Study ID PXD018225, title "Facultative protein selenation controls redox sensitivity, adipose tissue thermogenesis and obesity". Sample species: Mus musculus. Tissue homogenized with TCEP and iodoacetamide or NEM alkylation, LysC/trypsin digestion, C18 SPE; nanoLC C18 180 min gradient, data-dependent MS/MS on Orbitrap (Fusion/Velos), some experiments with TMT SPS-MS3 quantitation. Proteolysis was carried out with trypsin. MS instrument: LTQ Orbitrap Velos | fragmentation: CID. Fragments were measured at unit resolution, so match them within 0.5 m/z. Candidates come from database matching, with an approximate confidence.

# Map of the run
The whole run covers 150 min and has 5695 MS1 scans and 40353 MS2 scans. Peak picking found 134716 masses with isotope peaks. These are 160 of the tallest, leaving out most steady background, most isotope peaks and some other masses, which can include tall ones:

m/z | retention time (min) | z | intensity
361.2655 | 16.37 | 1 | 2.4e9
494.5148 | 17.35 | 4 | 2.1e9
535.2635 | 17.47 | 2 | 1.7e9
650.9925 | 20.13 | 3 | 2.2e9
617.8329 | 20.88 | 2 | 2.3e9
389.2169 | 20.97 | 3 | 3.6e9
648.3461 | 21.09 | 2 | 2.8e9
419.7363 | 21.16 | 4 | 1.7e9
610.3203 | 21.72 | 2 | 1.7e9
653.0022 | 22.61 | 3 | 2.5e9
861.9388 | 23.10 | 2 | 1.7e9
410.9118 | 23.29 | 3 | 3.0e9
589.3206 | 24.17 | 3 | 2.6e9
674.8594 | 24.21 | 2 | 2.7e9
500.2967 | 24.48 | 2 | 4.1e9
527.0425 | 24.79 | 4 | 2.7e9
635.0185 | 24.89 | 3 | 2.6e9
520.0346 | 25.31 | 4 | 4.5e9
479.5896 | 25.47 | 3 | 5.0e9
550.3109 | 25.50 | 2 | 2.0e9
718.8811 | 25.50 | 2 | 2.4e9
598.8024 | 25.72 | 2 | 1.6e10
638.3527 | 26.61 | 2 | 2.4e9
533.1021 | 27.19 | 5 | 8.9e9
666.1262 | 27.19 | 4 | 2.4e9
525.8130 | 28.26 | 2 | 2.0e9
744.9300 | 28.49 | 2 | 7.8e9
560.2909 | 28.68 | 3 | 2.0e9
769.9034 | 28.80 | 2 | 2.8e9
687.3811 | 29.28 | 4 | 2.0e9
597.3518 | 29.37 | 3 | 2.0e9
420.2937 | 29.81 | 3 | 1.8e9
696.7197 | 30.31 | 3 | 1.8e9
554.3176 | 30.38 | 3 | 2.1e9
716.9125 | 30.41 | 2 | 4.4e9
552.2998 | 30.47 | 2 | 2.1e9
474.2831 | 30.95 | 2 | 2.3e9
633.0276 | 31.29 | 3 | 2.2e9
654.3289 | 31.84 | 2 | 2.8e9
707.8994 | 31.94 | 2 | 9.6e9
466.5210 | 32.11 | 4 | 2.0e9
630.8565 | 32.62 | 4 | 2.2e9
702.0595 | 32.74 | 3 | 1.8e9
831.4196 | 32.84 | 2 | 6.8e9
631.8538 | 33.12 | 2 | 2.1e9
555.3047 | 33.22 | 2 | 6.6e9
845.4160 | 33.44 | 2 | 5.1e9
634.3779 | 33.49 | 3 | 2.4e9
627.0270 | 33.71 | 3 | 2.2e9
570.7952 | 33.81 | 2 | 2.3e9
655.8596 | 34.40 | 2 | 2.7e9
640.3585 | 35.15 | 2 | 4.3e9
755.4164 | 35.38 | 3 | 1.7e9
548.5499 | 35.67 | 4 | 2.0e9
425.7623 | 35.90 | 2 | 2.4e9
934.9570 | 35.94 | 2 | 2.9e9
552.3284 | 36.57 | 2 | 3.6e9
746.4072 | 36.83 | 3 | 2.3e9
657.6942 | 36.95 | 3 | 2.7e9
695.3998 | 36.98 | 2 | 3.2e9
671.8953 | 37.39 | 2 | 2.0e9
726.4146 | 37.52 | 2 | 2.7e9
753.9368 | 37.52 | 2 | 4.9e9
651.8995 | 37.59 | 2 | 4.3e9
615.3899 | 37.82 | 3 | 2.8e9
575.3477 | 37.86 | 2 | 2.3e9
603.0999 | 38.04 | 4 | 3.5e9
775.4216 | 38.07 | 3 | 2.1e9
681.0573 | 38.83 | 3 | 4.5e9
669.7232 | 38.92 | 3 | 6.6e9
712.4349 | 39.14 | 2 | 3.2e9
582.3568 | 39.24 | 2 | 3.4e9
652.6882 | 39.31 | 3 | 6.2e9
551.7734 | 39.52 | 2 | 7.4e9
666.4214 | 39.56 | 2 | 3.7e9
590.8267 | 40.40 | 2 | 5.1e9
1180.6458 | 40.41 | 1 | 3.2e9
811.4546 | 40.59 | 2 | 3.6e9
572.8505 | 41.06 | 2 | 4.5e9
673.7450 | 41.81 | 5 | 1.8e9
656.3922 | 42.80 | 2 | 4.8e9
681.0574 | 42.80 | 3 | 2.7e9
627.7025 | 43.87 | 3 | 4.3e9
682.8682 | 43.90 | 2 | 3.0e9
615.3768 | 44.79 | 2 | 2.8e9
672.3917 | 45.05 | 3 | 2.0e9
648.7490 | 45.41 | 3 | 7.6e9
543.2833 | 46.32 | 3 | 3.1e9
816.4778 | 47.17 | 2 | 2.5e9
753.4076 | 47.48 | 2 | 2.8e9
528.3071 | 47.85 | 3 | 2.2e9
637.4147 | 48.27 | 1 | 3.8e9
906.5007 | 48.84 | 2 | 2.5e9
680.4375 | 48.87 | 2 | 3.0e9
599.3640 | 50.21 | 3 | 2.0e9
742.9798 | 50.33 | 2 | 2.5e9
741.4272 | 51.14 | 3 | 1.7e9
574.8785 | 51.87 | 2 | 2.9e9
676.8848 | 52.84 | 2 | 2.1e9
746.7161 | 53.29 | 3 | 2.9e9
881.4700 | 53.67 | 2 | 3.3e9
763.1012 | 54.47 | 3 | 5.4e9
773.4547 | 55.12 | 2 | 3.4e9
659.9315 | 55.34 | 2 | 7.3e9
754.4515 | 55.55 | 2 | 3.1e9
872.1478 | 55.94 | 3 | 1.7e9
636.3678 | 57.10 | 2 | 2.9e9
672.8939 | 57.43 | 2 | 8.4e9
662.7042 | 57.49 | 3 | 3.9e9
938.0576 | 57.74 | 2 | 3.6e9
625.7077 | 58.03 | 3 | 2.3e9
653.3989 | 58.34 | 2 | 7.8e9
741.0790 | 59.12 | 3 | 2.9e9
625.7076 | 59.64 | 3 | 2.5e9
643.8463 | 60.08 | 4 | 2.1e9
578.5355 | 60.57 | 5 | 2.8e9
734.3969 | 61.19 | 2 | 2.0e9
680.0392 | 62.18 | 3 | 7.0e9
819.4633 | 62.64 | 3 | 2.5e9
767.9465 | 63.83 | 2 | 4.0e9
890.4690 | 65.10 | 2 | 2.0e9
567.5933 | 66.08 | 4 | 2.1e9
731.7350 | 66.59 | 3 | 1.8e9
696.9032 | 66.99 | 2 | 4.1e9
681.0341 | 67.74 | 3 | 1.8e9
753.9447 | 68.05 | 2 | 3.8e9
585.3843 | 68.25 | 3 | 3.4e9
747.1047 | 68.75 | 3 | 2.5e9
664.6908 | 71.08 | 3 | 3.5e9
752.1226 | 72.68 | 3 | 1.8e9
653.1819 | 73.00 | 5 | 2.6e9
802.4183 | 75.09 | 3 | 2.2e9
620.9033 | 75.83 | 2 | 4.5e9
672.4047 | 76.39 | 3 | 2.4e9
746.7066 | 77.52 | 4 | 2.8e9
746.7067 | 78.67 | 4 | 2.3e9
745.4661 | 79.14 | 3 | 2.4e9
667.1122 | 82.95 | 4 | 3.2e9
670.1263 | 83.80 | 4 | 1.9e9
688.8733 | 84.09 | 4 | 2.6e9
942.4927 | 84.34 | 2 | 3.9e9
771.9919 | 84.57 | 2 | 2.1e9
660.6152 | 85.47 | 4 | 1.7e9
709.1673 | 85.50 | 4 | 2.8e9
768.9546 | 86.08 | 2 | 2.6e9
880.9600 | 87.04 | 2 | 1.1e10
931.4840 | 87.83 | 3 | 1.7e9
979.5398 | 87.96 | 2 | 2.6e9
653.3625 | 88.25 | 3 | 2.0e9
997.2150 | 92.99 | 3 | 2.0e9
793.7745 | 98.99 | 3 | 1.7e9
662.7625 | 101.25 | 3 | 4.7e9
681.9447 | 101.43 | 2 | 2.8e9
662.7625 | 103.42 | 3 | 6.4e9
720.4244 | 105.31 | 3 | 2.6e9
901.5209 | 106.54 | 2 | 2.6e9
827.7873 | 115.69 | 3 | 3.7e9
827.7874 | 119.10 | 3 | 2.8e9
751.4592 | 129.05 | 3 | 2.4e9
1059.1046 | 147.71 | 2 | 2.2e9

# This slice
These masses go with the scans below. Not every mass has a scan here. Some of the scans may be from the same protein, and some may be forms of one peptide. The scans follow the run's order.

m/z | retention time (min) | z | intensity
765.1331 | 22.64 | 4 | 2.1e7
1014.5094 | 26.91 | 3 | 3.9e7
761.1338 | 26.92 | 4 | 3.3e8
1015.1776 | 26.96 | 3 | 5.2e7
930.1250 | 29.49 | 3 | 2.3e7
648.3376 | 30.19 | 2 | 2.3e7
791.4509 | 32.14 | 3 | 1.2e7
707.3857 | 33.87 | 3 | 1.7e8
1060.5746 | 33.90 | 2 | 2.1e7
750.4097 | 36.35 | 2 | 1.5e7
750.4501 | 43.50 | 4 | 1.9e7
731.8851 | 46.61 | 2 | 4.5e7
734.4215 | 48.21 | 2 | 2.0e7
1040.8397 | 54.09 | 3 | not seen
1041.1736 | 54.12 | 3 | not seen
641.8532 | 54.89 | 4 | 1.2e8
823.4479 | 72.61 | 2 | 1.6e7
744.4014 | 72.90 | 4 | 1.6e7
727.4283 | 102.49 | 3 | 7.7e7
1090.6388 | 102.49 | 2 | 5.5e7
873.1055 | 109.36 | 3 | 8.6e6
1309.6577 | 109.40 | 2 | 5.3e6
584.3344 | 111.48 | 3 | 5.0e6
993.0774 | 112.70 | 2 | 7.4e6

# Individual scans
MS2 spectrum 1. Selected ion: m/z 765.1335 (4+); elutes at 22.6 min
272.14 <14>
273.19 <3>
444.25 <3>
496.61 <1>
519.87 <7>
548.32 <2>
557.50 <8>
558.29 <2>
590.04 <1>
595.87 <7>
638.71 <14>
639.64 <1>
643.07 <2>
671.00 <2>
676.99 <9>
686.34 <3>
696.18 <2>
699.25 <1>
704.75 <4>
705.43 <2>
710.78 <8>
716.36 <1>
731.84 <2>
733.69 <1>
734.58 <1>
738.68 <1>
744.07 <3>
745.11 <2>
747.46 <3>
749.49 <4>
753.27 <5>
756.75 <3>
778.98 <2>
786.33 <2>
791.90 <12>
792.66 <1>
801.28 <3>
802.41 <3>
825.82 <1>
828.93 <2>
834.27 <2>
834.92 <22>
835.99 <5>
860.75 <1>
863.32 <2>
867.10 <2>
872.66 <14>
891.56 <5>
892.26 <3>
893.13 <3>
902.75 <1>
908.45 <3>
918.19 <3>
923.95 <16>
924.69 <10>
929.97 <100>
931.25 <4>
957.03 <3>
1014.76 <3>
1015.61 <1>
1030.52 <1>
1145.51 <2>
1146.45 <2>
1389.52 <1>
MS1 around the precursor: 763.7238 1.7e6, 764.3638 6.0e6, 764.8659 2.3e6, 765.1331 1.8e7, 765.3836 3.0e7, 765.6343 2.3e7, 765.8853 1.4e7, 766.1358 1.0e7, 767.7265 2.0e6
Peak assignments: 272.14: y2 +PR; 444.25: y4 +GD; 801.28: y7 +DEL; 1145.51: y10 +DTQ; 643.07: b7++; 957.03: b13++; 638.71: b13+++; 1014.76: b14++ +D; 676.99: b14+++; 710.78: b15+++ +T
Rank 1: (tmt)-K(tmt)DAQM(ox)VHSNALNEDTQDELGDPR - confident
Source protein: Alpha-2-macroglobulin receptor-associated protein (Lrpap1, P55302)

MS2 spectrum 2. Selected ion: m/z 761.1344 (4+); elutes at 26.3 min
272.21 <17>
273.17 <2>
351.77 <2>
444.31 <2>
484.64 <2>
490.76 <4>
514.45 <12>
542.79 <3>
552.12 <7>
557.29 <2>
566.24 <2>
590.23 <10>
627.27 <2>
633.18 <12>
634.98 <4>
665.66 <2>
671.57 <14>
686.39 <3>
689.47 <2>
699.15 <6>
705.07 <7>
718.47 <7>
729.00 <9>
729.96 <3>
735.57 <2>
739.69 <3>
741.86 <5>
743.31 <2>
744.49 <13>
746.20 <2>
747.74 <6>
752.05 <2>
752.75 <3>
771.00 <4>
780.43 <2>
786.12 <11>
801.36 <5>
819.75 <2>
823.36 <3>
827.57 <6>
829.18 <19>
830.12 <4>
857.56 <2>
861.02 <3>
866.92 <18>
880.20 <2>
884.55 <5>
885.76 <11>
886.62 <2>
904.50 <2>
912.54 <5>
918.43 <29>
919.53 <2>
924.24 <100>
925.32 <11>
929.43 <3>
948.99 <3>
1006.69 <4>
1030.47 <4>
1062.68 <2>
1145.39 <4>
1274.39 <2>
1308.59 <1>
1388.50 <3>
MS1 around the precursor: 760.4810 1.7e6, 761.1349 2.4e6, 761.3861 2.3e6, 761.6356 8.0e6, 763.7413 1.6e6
Compared with scan 1, this peptide measures about 16.00 Da lighter. Recurring here: that scan's y2, y4, y7 and y10. Shifted by that mass, divided by the ion's charge: scan 1's b7++ to 634.98, b13++ to 948.99, b13+++ to 633.18, b14++ to 1006.69, b14+++ to 671.57.
Peak assignments: 272.21: y2 +PR; 444.31: y4 +GD; 557.29: y5 +L; 686.39: y6 +E; 801.36: y7 +D; 929.43: y8 +Q; 1030.47: y9 +T; 1145.39: y10 +D; 1388.50: y12 +NE; 351.77: b2++ +(tmt)-K(tmt)D; 634.98: b7++; 771.00: b10++ +SNA; 827.57: b11++ +L; 590.23: b12+++ +N; 948.99: b13++ +E; 633.18: b13+++; 1006.69: b14++ +D; 671.57: b14+++; 786.12: b17+++ +TQD; 829.18: b18+++ +E; 866.92: b19+++ +L; 885.76: b20+++ +G; 924.24: b21+++ +D
Rank 1: (tmt)-K(tmt)DAQMVHSNALNEDTQDELGDPR - confident
Source protein: Alpha-2-macroglobulin receptor-associated protein (Lrpap1, P55302)

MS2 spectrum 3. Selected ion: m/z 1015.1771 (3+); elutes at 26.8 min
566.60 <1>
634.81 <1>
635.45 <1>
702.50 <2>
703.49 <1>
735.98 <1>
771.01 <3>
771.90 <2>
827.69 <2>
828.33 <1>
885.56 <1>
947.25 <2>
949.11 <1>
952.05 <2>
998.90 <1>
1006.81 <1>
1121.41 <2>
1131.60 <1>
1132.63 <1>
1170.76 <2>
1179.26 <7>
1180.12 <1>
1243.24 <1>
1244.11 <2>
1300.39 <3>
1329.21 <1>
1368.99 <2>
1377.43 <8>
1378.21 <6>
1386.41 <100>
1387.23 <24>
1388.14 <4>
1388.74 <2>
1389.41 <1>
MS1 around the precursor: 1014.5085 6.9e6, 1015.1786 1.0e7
Peak assignments: 702.50: b2 +(tmt)-K(tmt)D; 1179.26: b17++; 1300.39: b19++ +EL; 1386.41: b21++ +GD; 1377.43: b21-H2O++; 703.49: b2 isotope
Rank 1: (tmt)-K(tmt)DAQMVHSN(deam)ALNEDTQDELGDPR via the M+1 peak - unlikely; alternatively (tmt)-K(tmt)DAQMVHSNALNEDTQDELGDPR via the M+2 peak - unlikely; alternatively (tmt)-K(tmt)DAQMVHSNALN(deam)EDTQDELGDPR via the M+1 peak - unlikely; alternatively (tmt)-K(tmt)DAQ(deam)MVHSNALNEDTQDELGDPR via the M+1 peak - unlikely
Deamidation and a 13C precursor both add about 1 Da.
Source protein: Alpha-2-macroglobulin receptor-associated protein (Lrpap1, P55302), if the peptide is right

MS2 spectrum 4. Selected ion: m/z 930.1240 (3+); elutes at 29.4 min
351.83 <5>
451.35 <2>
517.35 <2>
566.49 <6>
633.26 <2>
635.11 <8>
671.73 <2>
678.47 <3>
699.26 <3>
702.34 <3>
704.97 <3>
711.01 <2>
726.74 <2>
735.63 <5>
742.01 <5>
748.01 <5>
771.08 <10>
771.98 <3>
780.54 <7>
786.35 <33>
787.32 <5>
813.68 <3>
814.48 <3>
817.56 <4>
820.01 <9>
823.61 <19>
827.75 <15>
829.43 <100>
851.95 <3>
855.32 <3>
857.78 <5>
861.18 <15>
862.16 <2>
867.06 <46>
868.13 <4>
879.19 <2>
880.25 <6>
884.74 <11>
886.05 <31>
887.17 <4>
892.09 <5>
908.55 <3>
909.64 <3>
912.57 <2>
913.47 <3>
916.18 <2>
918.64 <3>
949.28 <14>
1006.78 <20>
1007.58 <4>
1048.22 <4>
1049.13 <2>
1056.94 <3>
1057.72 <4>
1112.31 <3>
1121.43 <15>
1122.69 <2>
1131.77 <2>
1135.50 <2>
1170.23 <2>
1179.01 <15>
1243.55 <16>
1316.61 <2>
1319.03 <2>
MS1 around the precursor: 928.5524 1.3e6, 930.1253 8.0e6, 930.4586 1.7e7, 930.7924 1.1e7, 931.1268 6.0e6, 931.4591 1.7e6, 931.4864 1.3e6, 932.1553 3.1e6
Compared with scan 2, this peptide measures about 253.16 Da lighter. Recurring here: that scan's b2++, b10++, b11++, b13++, b14++, b17+++, b19+++ and b20+++. Shifted by that mass: scan 2's y12 to 1135.50 (y10 here).
Peak assignments: 1135.50: y10; 829.43: y15++; 702.34: b2 +(tmt)-K(tmt)D; 351.83: b2++; 566.49: b6++; 678.47: b8++ +HS; 771.08: b10++ +NA; 827.75: b11++ +L; 884.74: b12++ +N; 949.28: b13++ +E; 1006.78: b14++ +D; 1121.43: b16++ +TQ; 1179.01: b17++ +D; 786.35: b17+++; 1243.55: b18++ +E; 867.06: b19+++ +L; 886.05: b20+++ +G
Rank 1: (tmt)-K(tmt)DAQMVHSNALNEDTQDELGD - confident
Source protein: Alpha-2-macroglobulin receptor-associated protein (Lrpap1, P55302)

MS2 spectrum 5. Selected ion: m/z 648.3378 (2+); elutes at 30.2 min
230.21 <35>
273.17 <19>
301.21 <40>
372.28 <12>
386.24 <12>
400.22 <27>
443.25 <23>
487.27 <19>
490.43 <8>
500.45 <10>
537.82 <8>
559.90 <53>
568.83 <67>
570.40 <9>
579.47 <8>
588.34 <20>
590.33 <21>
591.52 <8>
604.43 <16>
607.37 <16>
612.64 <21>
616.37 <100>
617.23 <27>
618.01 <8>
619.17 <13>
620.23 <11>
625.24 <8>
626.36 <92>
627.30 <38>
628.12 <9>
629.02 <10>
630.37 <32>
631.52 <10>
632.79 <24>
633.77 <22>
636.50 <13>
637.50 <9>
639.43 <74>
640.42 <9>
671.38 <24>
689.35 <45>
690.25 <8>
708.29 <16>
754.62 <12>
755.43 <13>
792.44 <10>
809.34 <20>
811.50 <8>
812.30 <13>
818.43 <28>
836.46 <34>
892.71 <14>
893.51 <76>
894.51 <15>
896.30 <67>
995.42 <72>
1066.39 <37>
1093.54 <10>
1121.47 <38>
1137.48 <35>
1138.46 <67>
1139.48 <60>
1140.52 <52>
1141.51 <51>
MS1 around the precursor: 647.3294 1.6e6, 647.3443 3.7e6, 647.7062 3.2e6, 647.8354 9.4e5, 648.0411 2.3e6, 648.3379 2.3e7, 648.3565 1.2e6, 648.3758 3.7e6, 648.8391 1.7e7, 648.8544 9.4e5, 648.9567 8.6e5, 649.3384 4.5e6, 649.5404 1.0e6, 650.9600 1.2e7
Peak assignments: 607.37: y4; 708.29: y5 +T; 809.34: y6 +T; 896.30: y7 +S; 995.42: y8 +V; 301.21: b1 +(tmt)-A; 400.22: b2 +V; 487.27: b3 +S; 588.34: b4 +T; 689.35: b5 +T; 836.46: b6 +F; 893.51: b7 +G; 1121.47: b8 +C(nem); 570.40: b4-H2O; 671.38: b5-H2O; 818.43: b6-H2O; 273.17: a1; 372.28: a2; 1093.54: a8; 639.43: precursor-H2O++; 894.51: b7 isotope
Rank 1: (tmt)-AVSTTFGC(nem)R - confident
Source protein: Disco-interacting protein 2 homolog A (Dip2a, Q8BWT5)

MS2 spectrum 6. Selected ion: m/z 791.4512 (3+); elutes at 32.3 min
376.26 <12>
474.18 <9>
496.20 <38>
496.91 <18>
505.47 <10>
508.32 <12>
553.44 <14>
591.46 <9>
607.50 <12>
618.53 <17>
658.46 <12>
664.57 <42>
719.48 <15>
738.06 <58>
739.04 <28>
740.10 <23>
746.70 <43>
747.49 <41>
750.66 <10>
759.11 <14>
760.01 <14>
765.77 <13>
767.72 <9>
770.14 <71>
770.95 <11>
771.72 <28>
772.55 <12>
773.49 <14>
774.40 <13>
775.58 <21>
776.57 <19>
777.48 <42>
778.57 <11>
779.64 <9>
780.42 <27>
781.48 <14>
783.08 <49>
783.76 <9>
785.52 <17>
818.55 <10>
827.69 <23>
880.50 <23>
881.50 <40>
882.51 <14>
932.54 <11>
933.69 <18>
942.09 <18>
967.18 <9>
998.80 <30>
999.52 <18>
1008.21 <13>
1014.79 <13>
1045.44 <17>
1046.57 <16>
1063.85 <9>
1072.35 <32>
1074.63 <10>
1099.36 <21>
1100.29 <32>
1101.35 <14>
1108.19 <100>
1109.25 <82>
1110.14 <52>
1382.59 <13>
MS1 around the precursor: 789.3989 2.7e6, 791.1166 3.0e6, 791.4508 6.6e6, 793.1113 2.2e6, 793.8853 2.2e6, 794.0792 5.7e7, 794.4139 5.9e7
Peak assignments: 376.26: y1 +K(tmt); 505.47: y2 +E; 618.53: y3 +L; 719.48: y4 +T; 1045.44: y7 +PND; 1014.79: y14++; 664.57: b8++; 770.14: b10++ +PN; 827.69: b11++ +D; 998.80: b14++ +TLE; 818.55: b11-H2O++; 785.52: precursor-H2O+++
Rank 1: (tmt)-DSPVNK(tmt)VEPNDTLEK(tmt) - confident
Source protein: Ceramide synthase 5 (Cers5, Q9D6K9)

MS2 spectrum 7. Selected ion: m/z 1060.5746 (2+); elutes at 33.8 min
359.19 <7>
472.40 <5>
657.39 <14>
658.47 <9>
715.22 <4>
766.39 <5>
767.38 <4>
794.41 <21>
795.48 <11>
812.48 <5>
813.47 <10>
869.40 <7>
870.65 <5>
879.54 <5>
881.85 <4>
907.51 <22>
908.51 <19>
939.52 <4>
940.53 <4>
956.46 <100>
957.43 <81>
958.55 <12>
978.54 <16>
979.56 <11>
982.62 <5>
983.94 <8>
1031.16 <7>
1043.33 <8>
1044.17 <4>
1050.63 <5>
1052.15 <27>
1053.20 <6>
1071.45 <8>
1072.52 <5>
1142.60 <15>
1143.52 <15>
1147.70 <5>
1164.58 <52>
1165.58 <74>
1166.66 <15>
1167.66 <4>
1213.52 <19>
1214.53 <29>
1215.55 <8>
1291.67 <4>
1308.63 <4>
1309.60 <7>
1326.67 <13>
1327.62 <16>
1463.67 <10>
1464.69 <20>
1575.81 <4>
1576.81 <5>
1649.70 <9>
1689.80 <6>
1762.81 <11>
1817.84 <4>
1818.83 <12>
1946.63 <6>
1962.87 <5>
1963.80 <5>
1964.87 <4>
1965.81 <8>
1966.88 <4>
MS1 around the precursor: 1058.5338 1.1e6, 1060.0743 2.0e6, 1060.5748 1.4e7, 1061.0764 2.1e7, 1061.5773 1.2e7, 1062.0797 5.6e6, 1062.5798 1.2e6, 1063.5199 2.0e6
Peak assignments: 812.48: y7; 869.40: y8 +G; 956.46: y9 +S; 1071.45: y10 +D; 1142.60: y11 +A; 1213.52: y12 +A; 1326.67: y13 +L; 1463.67: y14 +H; 359.19: b1 +(tmt)-E; 472.40: b2 +L; 657.39: b4 +GQ; 794.41: b5 +H; 907.51: b6 +L; 978.54: b7 +A; 1164.58: b9 +AD; 1575.81: b14; 1817.84: b16 +IE; 939.52: y9-NH3; 1309.60: y13-NH3; 1147.70: b9-NH3; 1291.67: b11-NH3; 766.39: a5; 879.54: a6; 795.48: b5 isotope; 979.56: b7 isotope; 1072.52: y10 isotope; 1576.81: b14 isotope
Rank 1: (tmt)-ELGQHLAADSGPGLIEQR - confident
Source protein: GTP-binding protein 8 (Gtpbp8, Q9CY28)

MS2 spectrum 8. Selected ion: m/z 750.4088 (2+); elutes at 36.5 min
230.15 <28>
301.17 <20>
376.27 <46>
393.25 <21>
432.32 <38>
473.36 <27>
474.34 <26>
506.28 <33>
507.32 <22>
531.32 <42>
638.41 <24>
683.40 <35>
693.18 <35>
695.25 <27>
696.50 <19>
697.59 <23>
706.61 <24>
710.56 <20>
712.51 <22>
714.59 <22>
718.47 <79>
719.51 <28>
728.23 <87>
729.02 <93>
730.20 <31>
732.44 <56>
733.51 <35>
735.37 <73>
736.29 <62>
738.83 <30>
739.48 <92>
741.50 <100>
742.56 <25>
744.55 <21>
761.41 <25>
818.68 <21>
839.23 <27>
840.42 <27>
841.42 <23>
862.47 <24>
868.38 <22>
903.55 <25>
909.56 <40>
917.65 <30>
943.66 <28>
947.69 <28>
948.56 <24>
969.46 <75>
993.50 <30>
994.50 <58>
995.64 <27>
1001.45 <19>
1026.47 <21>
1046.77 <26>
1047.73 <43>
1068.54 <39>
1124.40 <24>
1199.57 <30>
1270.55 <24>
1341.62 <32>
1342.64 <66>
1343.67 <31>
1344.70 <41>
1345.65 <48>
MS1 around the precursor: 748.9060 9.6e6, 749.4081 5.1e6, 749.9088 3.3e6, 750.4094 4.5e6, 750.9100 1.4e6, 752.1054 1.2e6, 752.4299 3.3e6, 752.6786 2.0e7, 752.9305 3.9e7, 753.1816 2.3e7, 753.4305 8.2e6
Peak assignments: 376.27: y1 +K(tmt); 507.32: y2 +M; 638.41: y3 +M; 739.48: y4 +T; 868.38: y5 +E; 969.46: y6 +T; 1068.54: y7 +V; 1199.57: y8 +M; 301.17: b1 +(tmt)-A; 432.32: b2 +M; 531.32: b3 +V; 761.41: b5 +TE; 862.47: b6 +T; 993.50: b7 +M; 1124.40: b8 +M; 741.50: precursor-H2O++
Rank 1: (tmt)-AMVTETMMK(tmt) - confident
Source protein: Protein bicaudal D homolog 2 (Bicd2, Q921C5)

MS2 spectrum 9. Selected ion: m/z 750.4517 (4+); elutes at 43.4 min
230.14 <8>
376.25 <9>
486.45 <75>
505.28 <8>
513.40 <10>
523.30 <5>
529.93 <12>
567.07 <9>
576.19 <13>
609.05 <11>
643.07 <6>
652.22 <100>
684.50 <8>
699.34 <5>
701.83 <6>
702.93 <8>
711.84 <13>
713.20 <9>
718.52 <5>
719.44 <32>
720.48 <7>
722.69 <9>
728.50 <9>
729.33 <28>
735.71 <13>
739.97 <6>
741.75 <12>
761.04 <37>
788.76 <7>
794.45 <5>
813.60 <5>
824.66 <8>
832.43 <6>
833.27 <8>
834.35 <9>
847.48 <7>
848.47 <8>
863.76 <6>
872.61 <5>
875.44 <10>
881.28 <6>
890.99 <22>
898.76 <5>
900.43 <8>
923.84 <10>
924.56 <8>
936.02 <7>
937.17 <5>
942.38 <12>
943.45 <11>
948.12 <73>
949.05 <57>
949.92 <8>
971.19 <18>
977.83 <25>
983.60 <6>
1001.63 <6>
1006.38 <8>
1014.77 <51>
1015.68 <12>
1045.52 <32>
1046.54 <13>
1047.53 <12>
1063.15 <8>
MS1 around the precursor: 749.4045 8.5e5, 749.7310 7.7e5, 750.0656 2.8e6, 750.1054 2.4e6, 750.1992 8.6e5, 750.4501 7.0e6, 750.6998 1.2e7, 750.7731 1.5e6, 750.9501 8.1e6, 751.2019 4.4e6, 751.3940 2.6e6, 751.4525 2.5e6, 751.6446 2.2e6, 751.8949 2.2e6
Relative to scan 6, this peptide measures about 626.45 Da heavier. Recurring here: that scan's y1, y2, y4, y7 and y14++. Shifted by that mass, divided by the ion's charge: scan 6's b8++ to 977.83 (b12++ here).
Peak assignments: 376.25: y1 +K(tmt); 505.28: y2 +E; 719.44: y4 +TL; 834.35: y5 +D; 948.12: y6 +N; 1045.52: y7 +P; 523.30: y7++; 971.19: y13++; 1014.77: y14++ +S; 890.99: y18+++; 486.45: b5++; 529.93: b6++ +S; 609.05: b11+++; 977.83: b12++ +E; 652.22: b12+++; 761.04: b15+++ +PND; 576.19: b10+++ or y11-H2O+++; 684.50: b13+++ or b9++; 720.48: y4 isotope; 1046.54: y7 isotope
Rank 1: (tmt)-VGIK(tmt)DSPVNK(tmt)VEPNDTLEK(tmt) - confident
Source protein: Ceramide synthase 5 (Cers5, Q9D6K9)

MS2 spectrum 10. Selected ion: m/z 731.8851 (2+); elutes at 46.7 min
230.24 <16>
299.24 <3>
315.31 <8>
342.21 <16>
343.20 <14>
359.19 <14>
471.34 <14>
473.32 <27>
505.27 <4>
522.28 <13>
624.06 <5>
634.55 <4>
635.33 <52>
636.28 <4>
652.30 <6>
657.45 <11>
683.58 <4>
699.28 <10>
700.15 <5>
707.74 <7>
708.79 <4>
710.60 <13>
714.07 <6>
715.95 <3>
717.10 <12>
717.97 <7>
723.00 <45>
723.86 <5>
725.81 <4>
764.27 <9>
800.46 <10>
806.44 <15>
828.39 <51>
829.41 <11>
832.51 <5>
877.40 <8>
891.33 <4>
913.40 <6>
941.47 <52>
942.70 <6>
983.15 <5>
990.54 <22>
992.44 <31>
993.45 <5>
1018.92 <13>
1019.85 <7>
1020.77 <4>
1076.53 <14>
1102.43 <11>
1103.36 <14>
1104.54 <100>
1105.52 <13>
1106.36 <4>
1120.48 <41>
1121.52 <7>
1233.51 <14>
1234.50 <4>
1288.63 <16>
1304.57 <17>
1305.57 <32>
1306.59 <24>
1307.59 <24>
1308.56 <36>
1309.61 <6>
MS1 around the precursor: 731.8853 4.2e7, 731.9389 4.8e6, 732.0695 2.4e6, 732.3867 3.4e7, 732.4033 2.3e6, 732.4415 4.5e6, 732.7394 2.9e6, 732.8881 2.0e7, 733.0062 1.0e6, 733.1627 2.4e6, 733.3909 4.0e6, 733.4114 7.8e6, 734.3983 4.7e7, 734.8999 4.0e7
Peak assignments: 359.19: y3 +PSR; 522.28: y4 +Y; 635.33: y5 +L; 764.27: y6 +E; 992.44: y7 +C(nem); 1120.48: y8 +Q; 343.20: b1 +(tmt)-L; 471.34: b2 +Q; 699.28: b3 +C(nem); 828.39: b4 +E; 941.47: b5 +L; 1104.54: b6 +Y; 1288.63: b8 +PS; 342.21: y3-NH3; 505.27: y4-NH3; 1102.43: y8-H2O; 315.31: a1; 913.40: a5; 1076.53: a6; 723.00: precursor-H2O++; 636.28: y5 isotope; 700.15: b3 isotope; 829.41: b4 isotope; 993.45: y7 isotope; 1105.52: b6 isotope; 1121.52: y8 isotope
Rank 1: (tmt)-LQC(nem)ELYPSR - confident
Source protein: Disco-interacting protein 2 homolog A (Dip2a, Q8BWT5)

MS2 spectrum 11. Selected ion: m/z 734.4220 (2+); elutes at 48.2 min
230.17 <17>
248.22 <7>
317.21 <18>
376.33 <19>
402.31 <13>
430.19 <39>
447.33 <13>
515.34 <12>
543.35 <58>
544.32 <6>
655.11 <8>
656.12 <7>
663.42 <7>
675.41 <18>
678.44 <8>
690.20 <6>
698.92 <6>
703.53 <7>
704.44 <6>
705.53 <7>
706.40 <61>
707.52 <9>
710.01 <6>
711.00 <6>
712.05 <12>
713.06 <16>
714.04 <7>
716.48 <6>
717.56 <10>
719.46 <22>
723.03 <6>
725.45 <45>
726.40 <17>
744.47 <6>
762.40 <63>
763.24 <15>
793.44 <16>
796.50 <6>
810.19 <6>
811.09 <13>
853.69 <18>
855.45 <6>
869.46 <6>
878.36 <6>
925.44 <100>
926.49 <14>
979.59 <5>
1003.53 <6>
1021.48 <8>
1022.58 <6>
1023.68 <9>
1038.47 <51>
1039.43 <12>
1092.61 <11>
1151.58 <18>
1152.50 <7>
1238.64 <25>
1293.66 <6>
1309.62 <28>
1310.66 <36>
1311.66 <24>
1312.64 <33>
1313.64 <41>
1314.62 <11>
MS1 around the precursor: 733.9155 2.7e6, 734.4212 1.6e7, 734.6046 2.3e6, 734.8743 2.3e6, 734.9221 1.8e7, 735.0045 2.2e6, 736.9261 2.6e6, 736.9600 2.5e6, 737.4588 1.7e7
Peak assignments: 376.33: y1 +K(tmt); 447.33: y2 +A; 675.41: y3 +C(nem); 762.40: y4 +S; 925.44: y5 +Y; 1038.47: y6 +L; 1151.58: y7 +L; 317.21: b1 +(tmt)-S; 430.19: b2 +L; 543.35: b3 +L; 706.40: b4 +Y; 793.44: b5 +S; 1021.48: b6 +C(nem); 1092.61: b7 +A; 744.47: y4-H2O; 1003.53: b6-H2O; 402.31: a2; 515.34: a3; 678.44: a4; 725.45: precursor-H2O++; 544.32: b3 isotope; 707.52: b4 isotope; 763.24: y4 isotope; 926.49: y5 isotope; 1022.58: b6 isotope; 1039.43: y6 isotope; 1152.50: y7 isotope
Rank 1: (tmt)-SLLYSC(nem)AK(tmt) - confident
Source protein: Transmembrane protein 62 (Tmem62, Q8BXJ9)

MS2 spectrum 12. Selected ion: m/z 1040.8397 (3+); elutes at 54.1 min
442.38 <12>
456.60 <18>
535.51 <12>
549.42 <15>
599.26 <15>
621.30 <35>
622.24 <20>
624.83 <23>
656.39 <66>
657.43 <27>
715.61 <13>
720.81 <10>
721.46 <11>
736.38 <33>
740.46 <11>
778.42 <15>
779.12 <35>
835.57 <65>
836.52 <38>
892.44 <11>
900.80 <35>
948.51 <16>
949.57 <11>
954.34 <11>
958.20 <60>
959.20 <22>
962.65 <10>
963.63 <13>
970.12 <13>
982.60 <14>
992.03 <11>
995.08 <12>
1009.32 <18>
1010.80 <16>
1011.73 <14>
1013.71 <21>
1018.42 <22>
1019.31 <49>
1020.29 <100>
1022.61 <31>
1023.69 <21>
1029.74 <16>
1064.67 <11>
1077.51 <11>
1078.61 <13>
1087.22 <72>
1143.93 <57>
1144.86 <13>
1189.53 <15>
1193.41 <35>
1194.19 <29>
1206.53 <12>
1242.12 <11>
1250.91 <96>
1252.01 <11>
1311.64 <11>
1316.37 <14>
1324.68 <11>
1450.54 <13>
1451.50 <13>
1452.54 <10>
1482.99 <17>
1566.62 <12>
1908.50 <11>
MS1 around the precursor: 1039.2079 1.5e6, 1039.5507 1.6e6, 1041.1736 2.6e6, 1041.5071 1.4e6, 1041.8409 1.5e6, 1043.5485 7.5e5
Peak assignments: 621.30: y5; 736.38: y6 +D; 835.57: y7 +V; 948.51: y8 +I; 1077.51: y9 +E; 1206.53: y10 +E; 1450.54: y12 +ED; 715.61: b2 +(tmt)-K(tmt)Q; 456.60: b4++ +PV; 549.42: b5++ +W; 599.26: b6++ +V; 656.39: b7++ +D; 778.42: b9++ +ED; 900.80: b11++ +DE; 958.20: b12++ +D; 1022.61: b13++ +E; 1087.22: b14++ +E; 1143.93: b15++ +I; 1193.41: b16++ +V; 1250.91: b17++ +D; 1316.37: b18++ +M; 1189.53: y10-NH3; 1013.71: b13-H2O++; 836.52: y7 isotope; 949.57: y8 isotope; 1451.50: y12 isotope
Rank 1: (tmt)-K(tmt)QPVWVDEDDEDEEIVDMSNNR - confident
Source protein: U3 small nucleolar RNA-associated protein 18 homolog (Utp18, Q5SSI6)

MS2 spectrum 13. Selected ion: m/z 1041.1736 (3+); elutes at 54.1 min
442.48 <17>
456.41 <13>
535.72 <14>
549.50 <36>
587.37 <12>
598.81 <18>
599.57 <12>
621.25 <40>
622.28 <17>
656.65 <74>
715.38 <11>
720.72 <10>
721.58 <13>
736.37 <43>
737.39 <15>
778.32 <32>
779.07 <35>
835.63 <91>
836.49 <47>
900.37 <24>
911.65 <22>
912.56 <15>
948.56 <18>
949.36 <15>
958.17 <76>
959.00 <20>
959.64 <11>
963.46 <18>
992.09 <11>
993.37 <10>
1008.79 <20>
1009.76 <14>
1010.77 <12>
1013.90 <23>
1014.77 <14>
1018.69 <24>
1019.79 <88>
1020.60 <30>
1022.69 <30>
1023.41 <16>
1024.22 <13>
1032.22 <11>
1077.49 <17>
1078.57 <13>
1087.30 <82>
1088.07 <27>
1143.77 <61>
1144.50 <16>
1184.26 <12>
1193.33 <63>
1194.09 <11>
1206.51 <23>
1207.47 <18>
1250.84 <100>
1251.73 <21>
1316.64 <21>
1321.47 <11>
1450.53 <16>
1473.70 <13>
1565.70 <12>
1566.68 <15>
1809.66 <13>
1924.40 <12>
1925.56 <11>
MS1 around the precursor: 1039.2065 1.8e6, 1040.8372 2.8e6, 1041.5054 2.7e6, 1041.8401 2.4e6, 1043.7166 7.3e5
Peak assignments: 621.25: y5; 736.37: y6 +D; 835.63: y7 +V; 948.56: y8 +I; 1077.49: y9 +E; 1206.51: y10 +E; 1321.47: y11 +D; 1450.53: y12 +E; 1565.70: y13 +D; 1809.66: y15 +ED; 587.37: b1 +(tmt)-K(tmt); 715.38: b2 +Q; 911.65: b4 +PV; 456.41: b4++; 549.50: b5++ +W; 598.81: b6++ +V; 656.65: b7++ +D; 778.32: b9++ +ED; 900.37: b11++ +DE; 958.17: b12++ +D; 1022.69: b13++ +E; 1087.30: b14++ +E; 1143.77: b15++ +I; 1193.33: b16++ +V; 1250.84: b17++ +D; 1473.70: b21++; 1184.26: b16-H2O++; 622.28: y5 isotope; 737.39: y6 isotope; 836.49: y7 isotope; 912.56: b4 isotope; 1078.57: y9 isotope; 1207.47: y10 isotope
Rank 1: (tmt)-K(tmt)QPVWVDEDDEDEEIVDMSNNR via the M+1 peak - confident
Source protein: U3 small nucleolar RNA-associated protein 18 homolog (Utp18, Q5SSI6)

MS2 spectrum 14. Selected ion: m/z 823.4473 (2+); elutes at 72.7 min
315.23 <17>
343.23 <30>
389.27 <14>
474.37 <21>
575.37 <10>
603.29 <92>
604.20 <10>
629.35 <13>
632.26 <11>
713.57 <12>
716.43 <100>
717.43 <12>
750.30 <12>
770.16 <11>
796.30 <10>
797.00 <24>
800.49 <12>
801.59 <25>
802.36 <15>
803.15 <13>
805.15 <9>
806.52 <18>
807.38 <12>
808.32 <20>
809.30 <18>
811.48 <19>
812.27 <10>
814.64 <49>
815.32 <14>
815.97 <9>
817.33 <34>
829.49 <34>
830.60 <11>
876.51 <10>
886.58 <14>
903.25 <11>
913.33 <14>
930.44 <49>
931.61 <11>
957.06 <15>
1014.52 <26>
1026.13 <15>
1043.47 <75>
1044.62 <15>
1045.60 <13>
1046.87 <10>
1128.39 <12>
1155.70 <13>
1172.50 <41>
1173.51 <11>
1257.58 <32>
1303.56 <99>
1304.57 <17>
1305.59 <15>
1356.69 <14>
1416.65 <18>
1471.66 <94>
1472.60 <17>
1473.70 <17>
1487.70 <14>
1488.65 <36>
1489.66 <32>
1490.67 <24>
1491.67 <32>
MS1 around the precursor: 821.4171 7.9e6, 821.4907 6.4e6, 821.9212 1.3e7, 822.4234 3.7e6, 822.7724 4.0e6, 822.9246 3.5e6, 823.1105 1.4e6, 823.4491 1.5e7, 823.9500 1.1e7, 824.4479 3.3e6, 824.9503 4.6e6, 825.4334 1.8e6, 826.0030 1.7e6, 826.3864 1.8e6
Peak assignments: 389.27: y3 +VDR; 632.26: y5 +NE; 817.33: y7 +GQ; 930.44: y8 +L; 1043.47: y9 +L; 1172.50: y10 +E; 1303.56: y11 +M; 343.23: b1 +(tmt)-I; 474.37: b2 +M; 603.29: b3 +E; 716.43: b4 +L; 829.49: b5 +L; 886.58: b6 +G; 1014.52: b7 +Q; 1257.58: b9 +NE; 1356.69: b10 +V; 1471.66: b11 +D; 811.48: b5-H2O; 315.23: a1; 575.37: a3; 814.64: precursor-H2O++; 604.20: b3 isotope; 717.43: b4 isotope; 830.60: b5 isotope; 931.61: y8 isotope; 1044.62: y9 isotope; 1173.51: y10 isotope; 1304.57: y11 isotope; 1472.60: b11 isotope
Rank 1: (tmt)-IMELLGQNEVDR - confident
Source protein: Uridine-cytidine kinase 1 (Uck1, P52623)

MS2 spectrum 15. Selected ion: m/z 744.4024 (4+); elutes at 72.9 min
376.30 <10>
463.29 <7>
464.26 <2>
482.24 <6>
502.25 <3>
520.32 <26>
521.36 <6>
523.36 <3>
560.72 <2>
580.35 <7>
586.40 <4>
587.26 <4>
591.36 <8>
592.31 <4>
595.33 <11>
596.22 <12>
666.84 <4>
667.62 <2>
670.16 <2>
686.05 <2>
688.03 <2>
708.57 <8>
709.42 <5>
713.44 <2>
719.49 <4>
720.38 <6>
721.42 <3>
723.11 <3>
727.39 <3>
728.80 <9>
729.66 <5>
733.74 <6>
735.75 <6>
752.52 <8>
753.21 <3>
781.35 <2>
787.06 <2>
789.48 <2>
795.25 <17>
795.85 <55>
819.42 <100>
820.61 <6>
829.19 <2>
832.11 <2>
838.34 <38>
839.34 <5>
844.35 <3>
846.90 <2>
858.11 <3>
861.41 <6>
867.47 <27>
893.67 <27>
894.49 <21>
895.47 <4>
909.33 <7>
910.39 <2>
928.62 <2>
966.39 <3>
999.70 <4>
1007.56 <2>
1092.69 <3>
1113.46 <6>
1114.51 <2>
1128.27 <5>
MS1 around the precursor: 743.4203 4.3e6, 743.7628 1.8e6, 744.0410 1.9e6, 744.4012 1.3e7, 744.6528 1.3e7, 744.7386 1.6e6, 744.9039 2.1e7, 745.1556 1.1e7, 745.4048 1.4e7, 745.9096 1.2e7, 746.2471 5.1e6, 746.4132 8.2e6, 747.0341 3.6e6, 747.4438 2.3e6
Peak assignments: 376.30: y1 +K(tmt); 463.29: y2 +S; 520.32: y3 +G; 591.36: y4 +A; 720.38: y5 +E; 595.33: y9++; 893.67: b12++; 596.22: b12+++; 999.70: b14++ +PD; 728.80: b15+++ +W; 1128.27: b16++ +A; 795.85: b17+++ +E; 819.42: b18+++ +A; 838.34: b19+++ +G; 867.47: b20+++ +S; 464.26: y2 isotope; 521.36: y3 isotope; 592.31: y4 isotope
Rank 1: (tmt)-LK(tmt)EEFQHAMGGVPDWAEAGSK(tmt) - confident
Source protein: U3 small nucleolar RNA-associated protein 18 homolog (Utp18, Q5SSI6)

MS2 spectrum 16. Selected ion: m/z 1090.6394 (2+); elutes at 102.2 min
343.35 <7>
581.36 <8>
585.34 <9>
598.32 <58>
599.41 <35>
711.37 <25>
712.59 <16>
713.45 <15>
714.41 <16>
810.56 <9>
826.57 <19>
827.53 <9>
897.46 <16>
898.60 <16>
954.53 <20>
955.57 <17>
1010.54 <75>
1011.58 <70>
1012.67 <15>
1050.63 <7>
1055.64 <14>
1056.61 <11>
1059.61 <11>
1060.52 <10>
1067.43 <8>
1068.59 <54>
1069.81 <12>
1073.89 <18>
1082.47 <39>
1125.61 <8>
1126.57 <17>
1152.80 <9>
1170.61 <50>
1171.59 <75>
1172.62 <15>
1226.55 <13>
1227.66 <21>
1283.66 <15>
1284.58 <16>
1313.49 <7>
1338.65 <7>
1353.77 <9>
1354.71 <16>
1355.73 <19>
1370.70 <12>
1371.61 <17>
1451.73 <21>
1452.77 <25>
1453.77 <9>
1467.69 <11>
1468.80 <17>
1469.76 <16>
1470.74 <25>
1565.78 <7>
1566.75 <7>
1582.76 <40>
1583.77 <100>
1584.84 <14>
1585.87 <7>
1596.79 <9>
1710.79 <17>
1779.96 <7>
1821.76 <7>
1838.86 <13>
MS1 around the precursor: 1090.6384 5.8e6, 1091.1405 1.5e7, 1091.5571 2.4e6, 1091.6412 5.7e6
Peak assignments: 598.32: y5; 711.37: y6 +I; 810.56: y7 +V; 897.46: y8 +S; 1010.54: y9 +L; 1125.61: y10 +D; 1226.55: y11 +T; 1354.71: y12 +Q; 1467.69: y13 +L; 343.35: b1 +(tmt)-L; 585.34: b3 +QN; 826.57: b5 +QL; 954.53: b6 +Q; 1055.64: b7 +T; 1170.61: b8 +D; 1283.66: b9 +L; 1370.70: b10 +S; 1582.76: b12 +VI; 581.36: y5-NH3; 1353.77: b10-NH3; 1451.73: b11-H2O; 1452.77: b11-NH3; 1565.78: b12-NH3; 1082.47: precursor-NH3++; 827.53: b5 isotope; 1056.61: b7 isotope; 1453.77: b11-NH3 isotope; 1566.75: b12-NH3 isotope
Rank 1: (tmt)-LQNQLQTDLSVIPVINR - confident
Source protein: Aminopeptidase N (Anpep, P97449)

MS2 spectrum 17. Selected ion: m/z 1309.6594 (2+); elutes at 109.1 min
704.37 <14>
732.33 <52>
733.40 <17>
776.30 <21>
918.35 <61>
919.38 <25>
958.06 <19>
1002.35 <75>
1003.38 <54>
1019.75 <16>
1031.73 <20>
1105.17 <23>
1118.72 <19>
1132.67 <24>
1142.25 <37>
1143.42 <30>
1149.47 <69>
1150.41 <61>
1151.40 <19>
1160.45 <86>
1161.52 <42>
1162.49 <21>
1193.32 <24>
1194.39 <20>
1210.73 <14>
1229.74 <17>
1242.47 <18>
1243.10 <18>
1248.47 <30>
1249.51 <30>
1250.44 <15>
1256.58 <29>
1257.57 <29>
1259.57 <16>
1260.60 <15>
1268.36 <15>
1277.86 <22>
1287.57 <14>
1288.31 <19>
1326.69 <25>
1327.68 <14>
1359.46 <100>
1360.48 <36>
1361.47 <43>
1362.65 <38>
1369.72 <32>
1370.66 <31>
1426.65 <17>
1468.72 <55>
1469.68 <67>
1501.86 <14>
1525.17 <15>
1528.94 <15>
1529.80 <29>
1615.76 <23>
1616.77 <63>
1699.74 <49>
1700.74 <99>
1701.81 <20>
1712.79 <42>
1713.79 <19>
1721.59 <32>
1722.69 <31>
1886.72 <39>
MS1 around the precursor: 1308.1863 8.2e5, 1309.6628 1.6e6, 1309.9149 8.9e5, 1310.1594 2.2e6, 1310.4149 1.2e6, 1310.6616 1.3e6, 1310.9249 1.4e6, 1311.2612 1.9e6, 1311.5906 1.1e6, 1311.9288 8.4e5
Peak assignments: 776.30: y6; 1002.35: y8 +PE; 1149.47: y9 +F; 1248.47: y10 +V; 1361.47: y11 +L; 1699.74: y14 +PQI; 732.33: b6; 918.35: b7 +W; 1256.58: b10 +PQI; 1369.72: b11 +L; 1468.72: b12 +V; 1615.76: b13 +F; 1712.79: b14 +P; 704.37: a6; 733.40: b6 isotope; 919.38: b7 isotope; 1003.38: y8 isotope; 1150.41: y9 isotope; 1362.65: y11 isotope; 1370.66: b11 isotope; 1713.79: b14 isotope
Rank 1: (tmt)-ATSGGEWPQILVFPEGTC(nem)TNR via the M+1 peak - probable
Source protein: Lysophosphatidylcholine acyltransferase 2 (Lpcat2, Q8BYI6)

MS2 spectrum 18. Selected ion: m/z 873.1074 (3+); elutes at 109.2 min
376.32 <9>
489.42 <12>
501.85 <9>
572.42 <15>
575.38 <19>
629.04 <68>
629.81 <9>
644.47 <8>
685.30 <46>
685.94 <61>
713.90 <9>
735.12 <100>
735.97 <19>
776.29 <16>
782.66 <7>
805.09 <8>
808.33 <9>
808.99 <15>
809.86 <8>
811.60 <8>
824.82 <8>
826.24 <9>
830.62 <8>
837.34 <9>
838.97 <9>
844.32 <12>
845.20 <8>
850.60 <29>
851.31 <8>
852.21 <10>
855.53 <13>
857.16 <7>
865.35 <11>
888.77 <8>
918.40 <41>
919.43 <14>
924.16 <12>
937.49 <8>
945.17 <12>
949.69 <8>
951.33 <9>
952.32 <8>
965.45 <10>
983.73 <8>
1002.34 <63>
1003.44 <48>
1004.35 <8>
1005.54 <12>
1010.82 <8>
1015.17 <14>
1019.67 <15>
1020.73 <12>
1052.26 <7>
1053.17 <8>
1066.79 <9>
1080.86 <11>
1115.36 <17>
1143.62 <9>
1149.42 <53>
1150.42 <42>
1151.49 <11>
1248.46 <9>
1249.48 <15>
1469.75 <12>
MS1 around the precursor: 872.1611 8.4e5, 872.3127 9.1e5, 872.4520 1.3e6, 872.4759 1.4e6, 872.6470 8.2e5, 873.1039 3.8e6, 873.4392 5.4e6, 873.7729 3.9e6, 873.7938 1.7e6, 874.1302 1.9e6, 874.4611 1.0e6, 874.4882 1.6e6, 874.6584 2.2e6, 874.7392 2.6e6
Peak assignments: 776.29: y6; 1002.34: y8 +PE; 501.85: y8++; 1149.42: y9 +F; 575.38: y9++; 1248.46: y10 +V; 850.60: y14++; 918.40: b7; 1143.62: b9 +PQ; 572.42: b9++; 629.04: b10++ +I; 685.30: b11++ +L; 735.12: b12++ +V; 808.33: b13++ +F; 857.16: b14++ +P; 919.43: b7 isotope; 1003.44: y8 isotope; 1150.42: y9 isotope
Rank 1: (tmt)-ATSGGEWPQILVFPEGTC(nem)TNR - probable
Source protein: Lysophosphatidylcholine acyltransferase 2 (Lpcat2, Q8BYI6)

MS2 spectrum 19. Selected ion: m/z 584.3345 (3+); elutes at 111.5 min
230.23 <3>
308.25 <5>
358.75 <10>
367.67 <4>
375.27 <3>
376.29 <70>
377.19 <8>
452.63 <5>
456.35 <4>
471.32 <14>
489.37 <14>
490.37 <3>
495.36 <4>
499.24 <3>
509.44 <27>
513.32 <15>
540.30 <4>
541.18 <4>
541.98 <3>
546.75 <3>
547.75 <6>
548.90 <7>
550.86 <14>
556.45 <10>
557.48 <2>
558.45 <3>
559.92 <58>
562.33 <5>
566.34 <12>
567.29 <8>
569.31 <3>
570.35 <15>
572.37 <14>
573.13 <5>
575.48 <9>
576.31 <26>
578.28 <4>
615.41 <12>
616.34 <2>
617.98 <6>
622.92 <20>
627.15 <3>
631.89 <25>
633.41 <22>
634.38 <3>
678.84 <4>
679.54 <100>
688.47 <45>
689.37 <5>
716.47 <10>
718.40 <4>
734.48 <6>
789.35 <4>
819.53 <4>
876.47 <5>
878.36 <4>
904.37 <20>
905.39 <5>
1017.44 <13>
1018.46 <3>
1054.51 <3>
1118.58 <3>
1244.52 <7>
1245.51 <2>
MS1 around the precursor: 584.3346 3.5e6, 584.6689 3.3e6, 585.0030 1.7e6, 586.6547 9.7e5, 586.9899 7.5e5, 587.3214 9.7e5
Peak assignments: 376.29: y1 +K(tmt); 489.37: y2 +L; 576.31: y3 +S; 633.41: y4 +G; 734.48: y5 +T; 367.67: y5++; 718.40: b3 +(tmt)-C(nem)FI; 789.35: b4 +A; 904.37: b5 +D; 1017.44: b6 +I; 509.44: b6++; 1118.58: b7 +T; 559.92: b7++; 631.89: b9++ +GS; 688.47: b10++ +L; 471.32: y2-H2O; 615.41: y4-H2O; 716.47: y5-H2O; 358.75: y5-H2O++; 550.86: b7-H2O++; 622.92: b9-H2O++; 679.54: b10-H2O++; 377.19: y1 isotope; 490.37: y2 isotope; 634.38: y4 isotope; 905.39: b5 isotope; 1018.46: b6 isotope
Rank 1: (tmt)-C(nem)FIADITGSLK(tmt) - confident
Source protein: GTP-binding protein 8 (Gtpbp8, Q9CY28)

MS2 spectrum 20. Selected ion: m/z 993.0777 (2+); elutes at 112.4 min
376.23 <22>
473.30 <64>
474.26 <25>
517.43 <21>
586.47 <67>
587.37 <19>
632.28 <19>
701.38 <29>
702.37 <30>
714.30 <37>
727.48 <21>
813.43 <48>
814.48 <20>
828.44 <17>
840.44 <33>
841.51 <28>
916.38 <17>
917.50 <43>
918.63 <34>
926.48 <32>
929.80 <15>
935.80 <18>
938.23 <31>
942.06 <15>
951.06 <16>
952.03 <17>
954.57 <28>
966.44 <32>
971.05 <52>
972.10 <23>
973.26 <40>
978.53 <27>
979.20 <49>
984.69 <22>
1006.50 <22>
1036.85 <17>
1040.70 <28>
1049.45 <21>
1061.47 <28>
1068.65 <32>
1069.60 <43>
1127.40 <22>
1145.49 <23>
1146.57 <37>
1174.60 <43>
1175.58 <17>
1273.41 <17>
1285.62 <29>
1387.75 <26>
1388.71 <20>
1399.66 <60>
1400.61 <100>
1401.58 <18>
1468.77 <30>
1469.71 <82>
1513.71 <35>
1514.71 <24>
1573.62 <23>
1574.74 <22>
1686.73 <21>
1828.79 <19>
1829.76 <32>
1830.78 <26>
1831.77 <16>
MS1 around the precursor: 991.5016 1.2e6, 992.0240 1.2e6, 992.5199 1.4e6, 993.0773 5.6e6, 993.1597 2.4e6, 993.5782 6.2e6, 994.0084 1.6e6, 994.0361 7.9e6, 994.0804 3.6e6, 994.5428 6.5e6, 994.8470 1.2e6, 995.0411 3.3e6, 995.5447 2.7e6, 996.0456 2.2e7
Peak assignments: 376.23: y1 +K(tmt); 473.30: y2 +P; 586.47: y3 +L; 701.38: y4 +D; 917.50: y6 +TD; 1145.49: y8 +LD; 1468.77: y11 +PLI; 828.44: y12++ +W; 517.43: b2 +(tmt)-TW; 727.48: b4 +PL; 840.44: b5 +I; 1068.65: b7 +LD; 1399.66: b10 +TDD; 474.26: y2 isotope; 587.37: y3 isotope
Rank 1: (tmt)-TWPLILDTDDLPK(tmt) - confident
Source protein: a variant or close relative of Disco-interacting protein 2 homolog A (Dip2a, Q8BWT5)

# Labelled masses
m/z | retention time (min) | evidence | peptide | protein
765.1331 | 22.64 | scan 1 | (tmt)-K(tmt)DAQM(ox)VHSNALNEDTQDELGDPR | Lrpap1
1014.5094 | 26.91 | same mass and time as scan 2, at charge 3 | (tmt)-K(tmt)DAQMVHSNALNEDTQDELGDPR | Lrpap1
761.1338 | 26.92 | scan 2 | (tmt)-K(tmt)DAQMVHSNALNEDTQDELGDPR | Lrpap1
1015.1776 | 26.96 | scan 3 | (tmt)-K(tmt)DAQMVHSN(deam)ALNEDTQDELGDPR via the M+1 peak (only a guess) | Lrpap1, if the peptide is right
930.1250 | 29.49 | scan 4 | (tmt)-K(tmt)DAQMVHSNALNEDTQDELGD | Lrpap1
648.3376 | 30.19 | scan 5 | (tmt)-AVSTTFGC(nem)R | Dip2a
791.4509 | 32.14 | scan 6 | (tmt)-DSPVNK(tmt)VEPNDTLEK(tmt) | Cers5
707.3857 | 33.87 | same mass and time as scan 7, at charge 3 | (tmt)-ELGQHLAADSGPGLIEQR | Gtpbp8
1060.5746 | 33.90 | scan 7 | (tmt)-ELGQHLAADSGPGLIEQR | Gtpbp8
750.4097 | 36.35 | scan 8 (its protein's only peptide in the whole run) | (tmt)-AMVTETMMK(tmt) | Bicd2 (rests on one peptide)
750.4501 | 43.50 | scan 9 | (tmt)-VGIK(tmt)DSPVNK(tmt)VEPNDTLEK(tmt) | Cers5
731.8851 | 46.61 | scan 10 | (tmt)-LQC(nem)ELYPSR | Dip2a
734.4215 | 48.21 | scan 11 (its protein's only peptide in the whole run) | (tmt)-SLLYSC(nem)AK(tmt) | Tmem62 (rests on one peptide)
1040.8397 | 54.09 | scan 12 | (tmt)-K(tmt)QPVWVDEDDEDEEIVDMSNNR | Utp18
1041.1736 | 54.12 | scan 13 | (tmt)-K(tmt)QPVWVDEDDEDEEIVDMSNNR via the M+1 peak | Utp18
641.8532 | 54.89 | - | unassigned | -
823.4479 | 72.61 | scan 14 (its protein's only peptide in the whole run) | (tmt)-IMELLGQNEVDR | Uck1 (rests on one peptide)
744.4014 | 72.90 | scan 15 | (tmt)-LK(tmt)EEFQHAMGGVPDWAEAGSK(tmt) | Utp18
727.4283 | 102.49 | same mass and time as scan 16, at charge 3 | (tmt)-LQNQLQTDLSVIPVINR | Anpep
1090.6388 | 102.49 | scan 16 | (tmt)-LQNQLQTDLSVIPVINR | Anpep
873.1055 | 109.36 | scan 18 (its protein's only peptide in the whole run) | (tmt)-ATSGGEWPQILVFPEGTC(nem)TNR | Lpcat2 (rests on one peptide)
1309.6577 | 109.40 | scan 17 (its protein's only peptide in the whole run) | (tmt)-ATSGGEWPQILVFPEGTC(nem)TNR via the M+1 peak | Lpcat2 (rests on one peptide)
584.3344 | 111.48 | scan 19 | (tmt)-C(nem)FIADITGSLK(tmt) | Gtpbp8
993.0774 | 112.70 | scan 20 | (tmt)-TWPLILDTDDLPK(tmt) | a variant or close relative of Dip2a

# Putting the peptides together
- Scans 1, 2 and 4: 2 peptides of Alpha-2-macroglobulin receptor-associated protein (Lrpap1, P55302). These scans cover residues 131-153 of its 360 residues. Scan 3 may belong here too.
- Scans 5, 10 and 20: 3 peptides of Disco-interacting protein 2 homolog A (Dip2a, Q8BWT5) or of its close relatives.
- Scans 6 and 9: 2 peptides of Ceramide synthase 5 (Cers5, Q9D6K9). These scans cover residues 76-94 of its 414 residues.
- Scans 7 and 19: 2 peptides of GTP-binding protein 8 (Gtpbp8, Q9CY28). These scans cover residues 53-70 and 275-285 of its 285 residues.
- Scans 12, 13 and 15: 2 peptides of U3 small nucleolar RNA-associated protein 18 homolog (Utp18, Q5SSI6). These scans cover residues 133-154 and 177-197 of its 552 residues.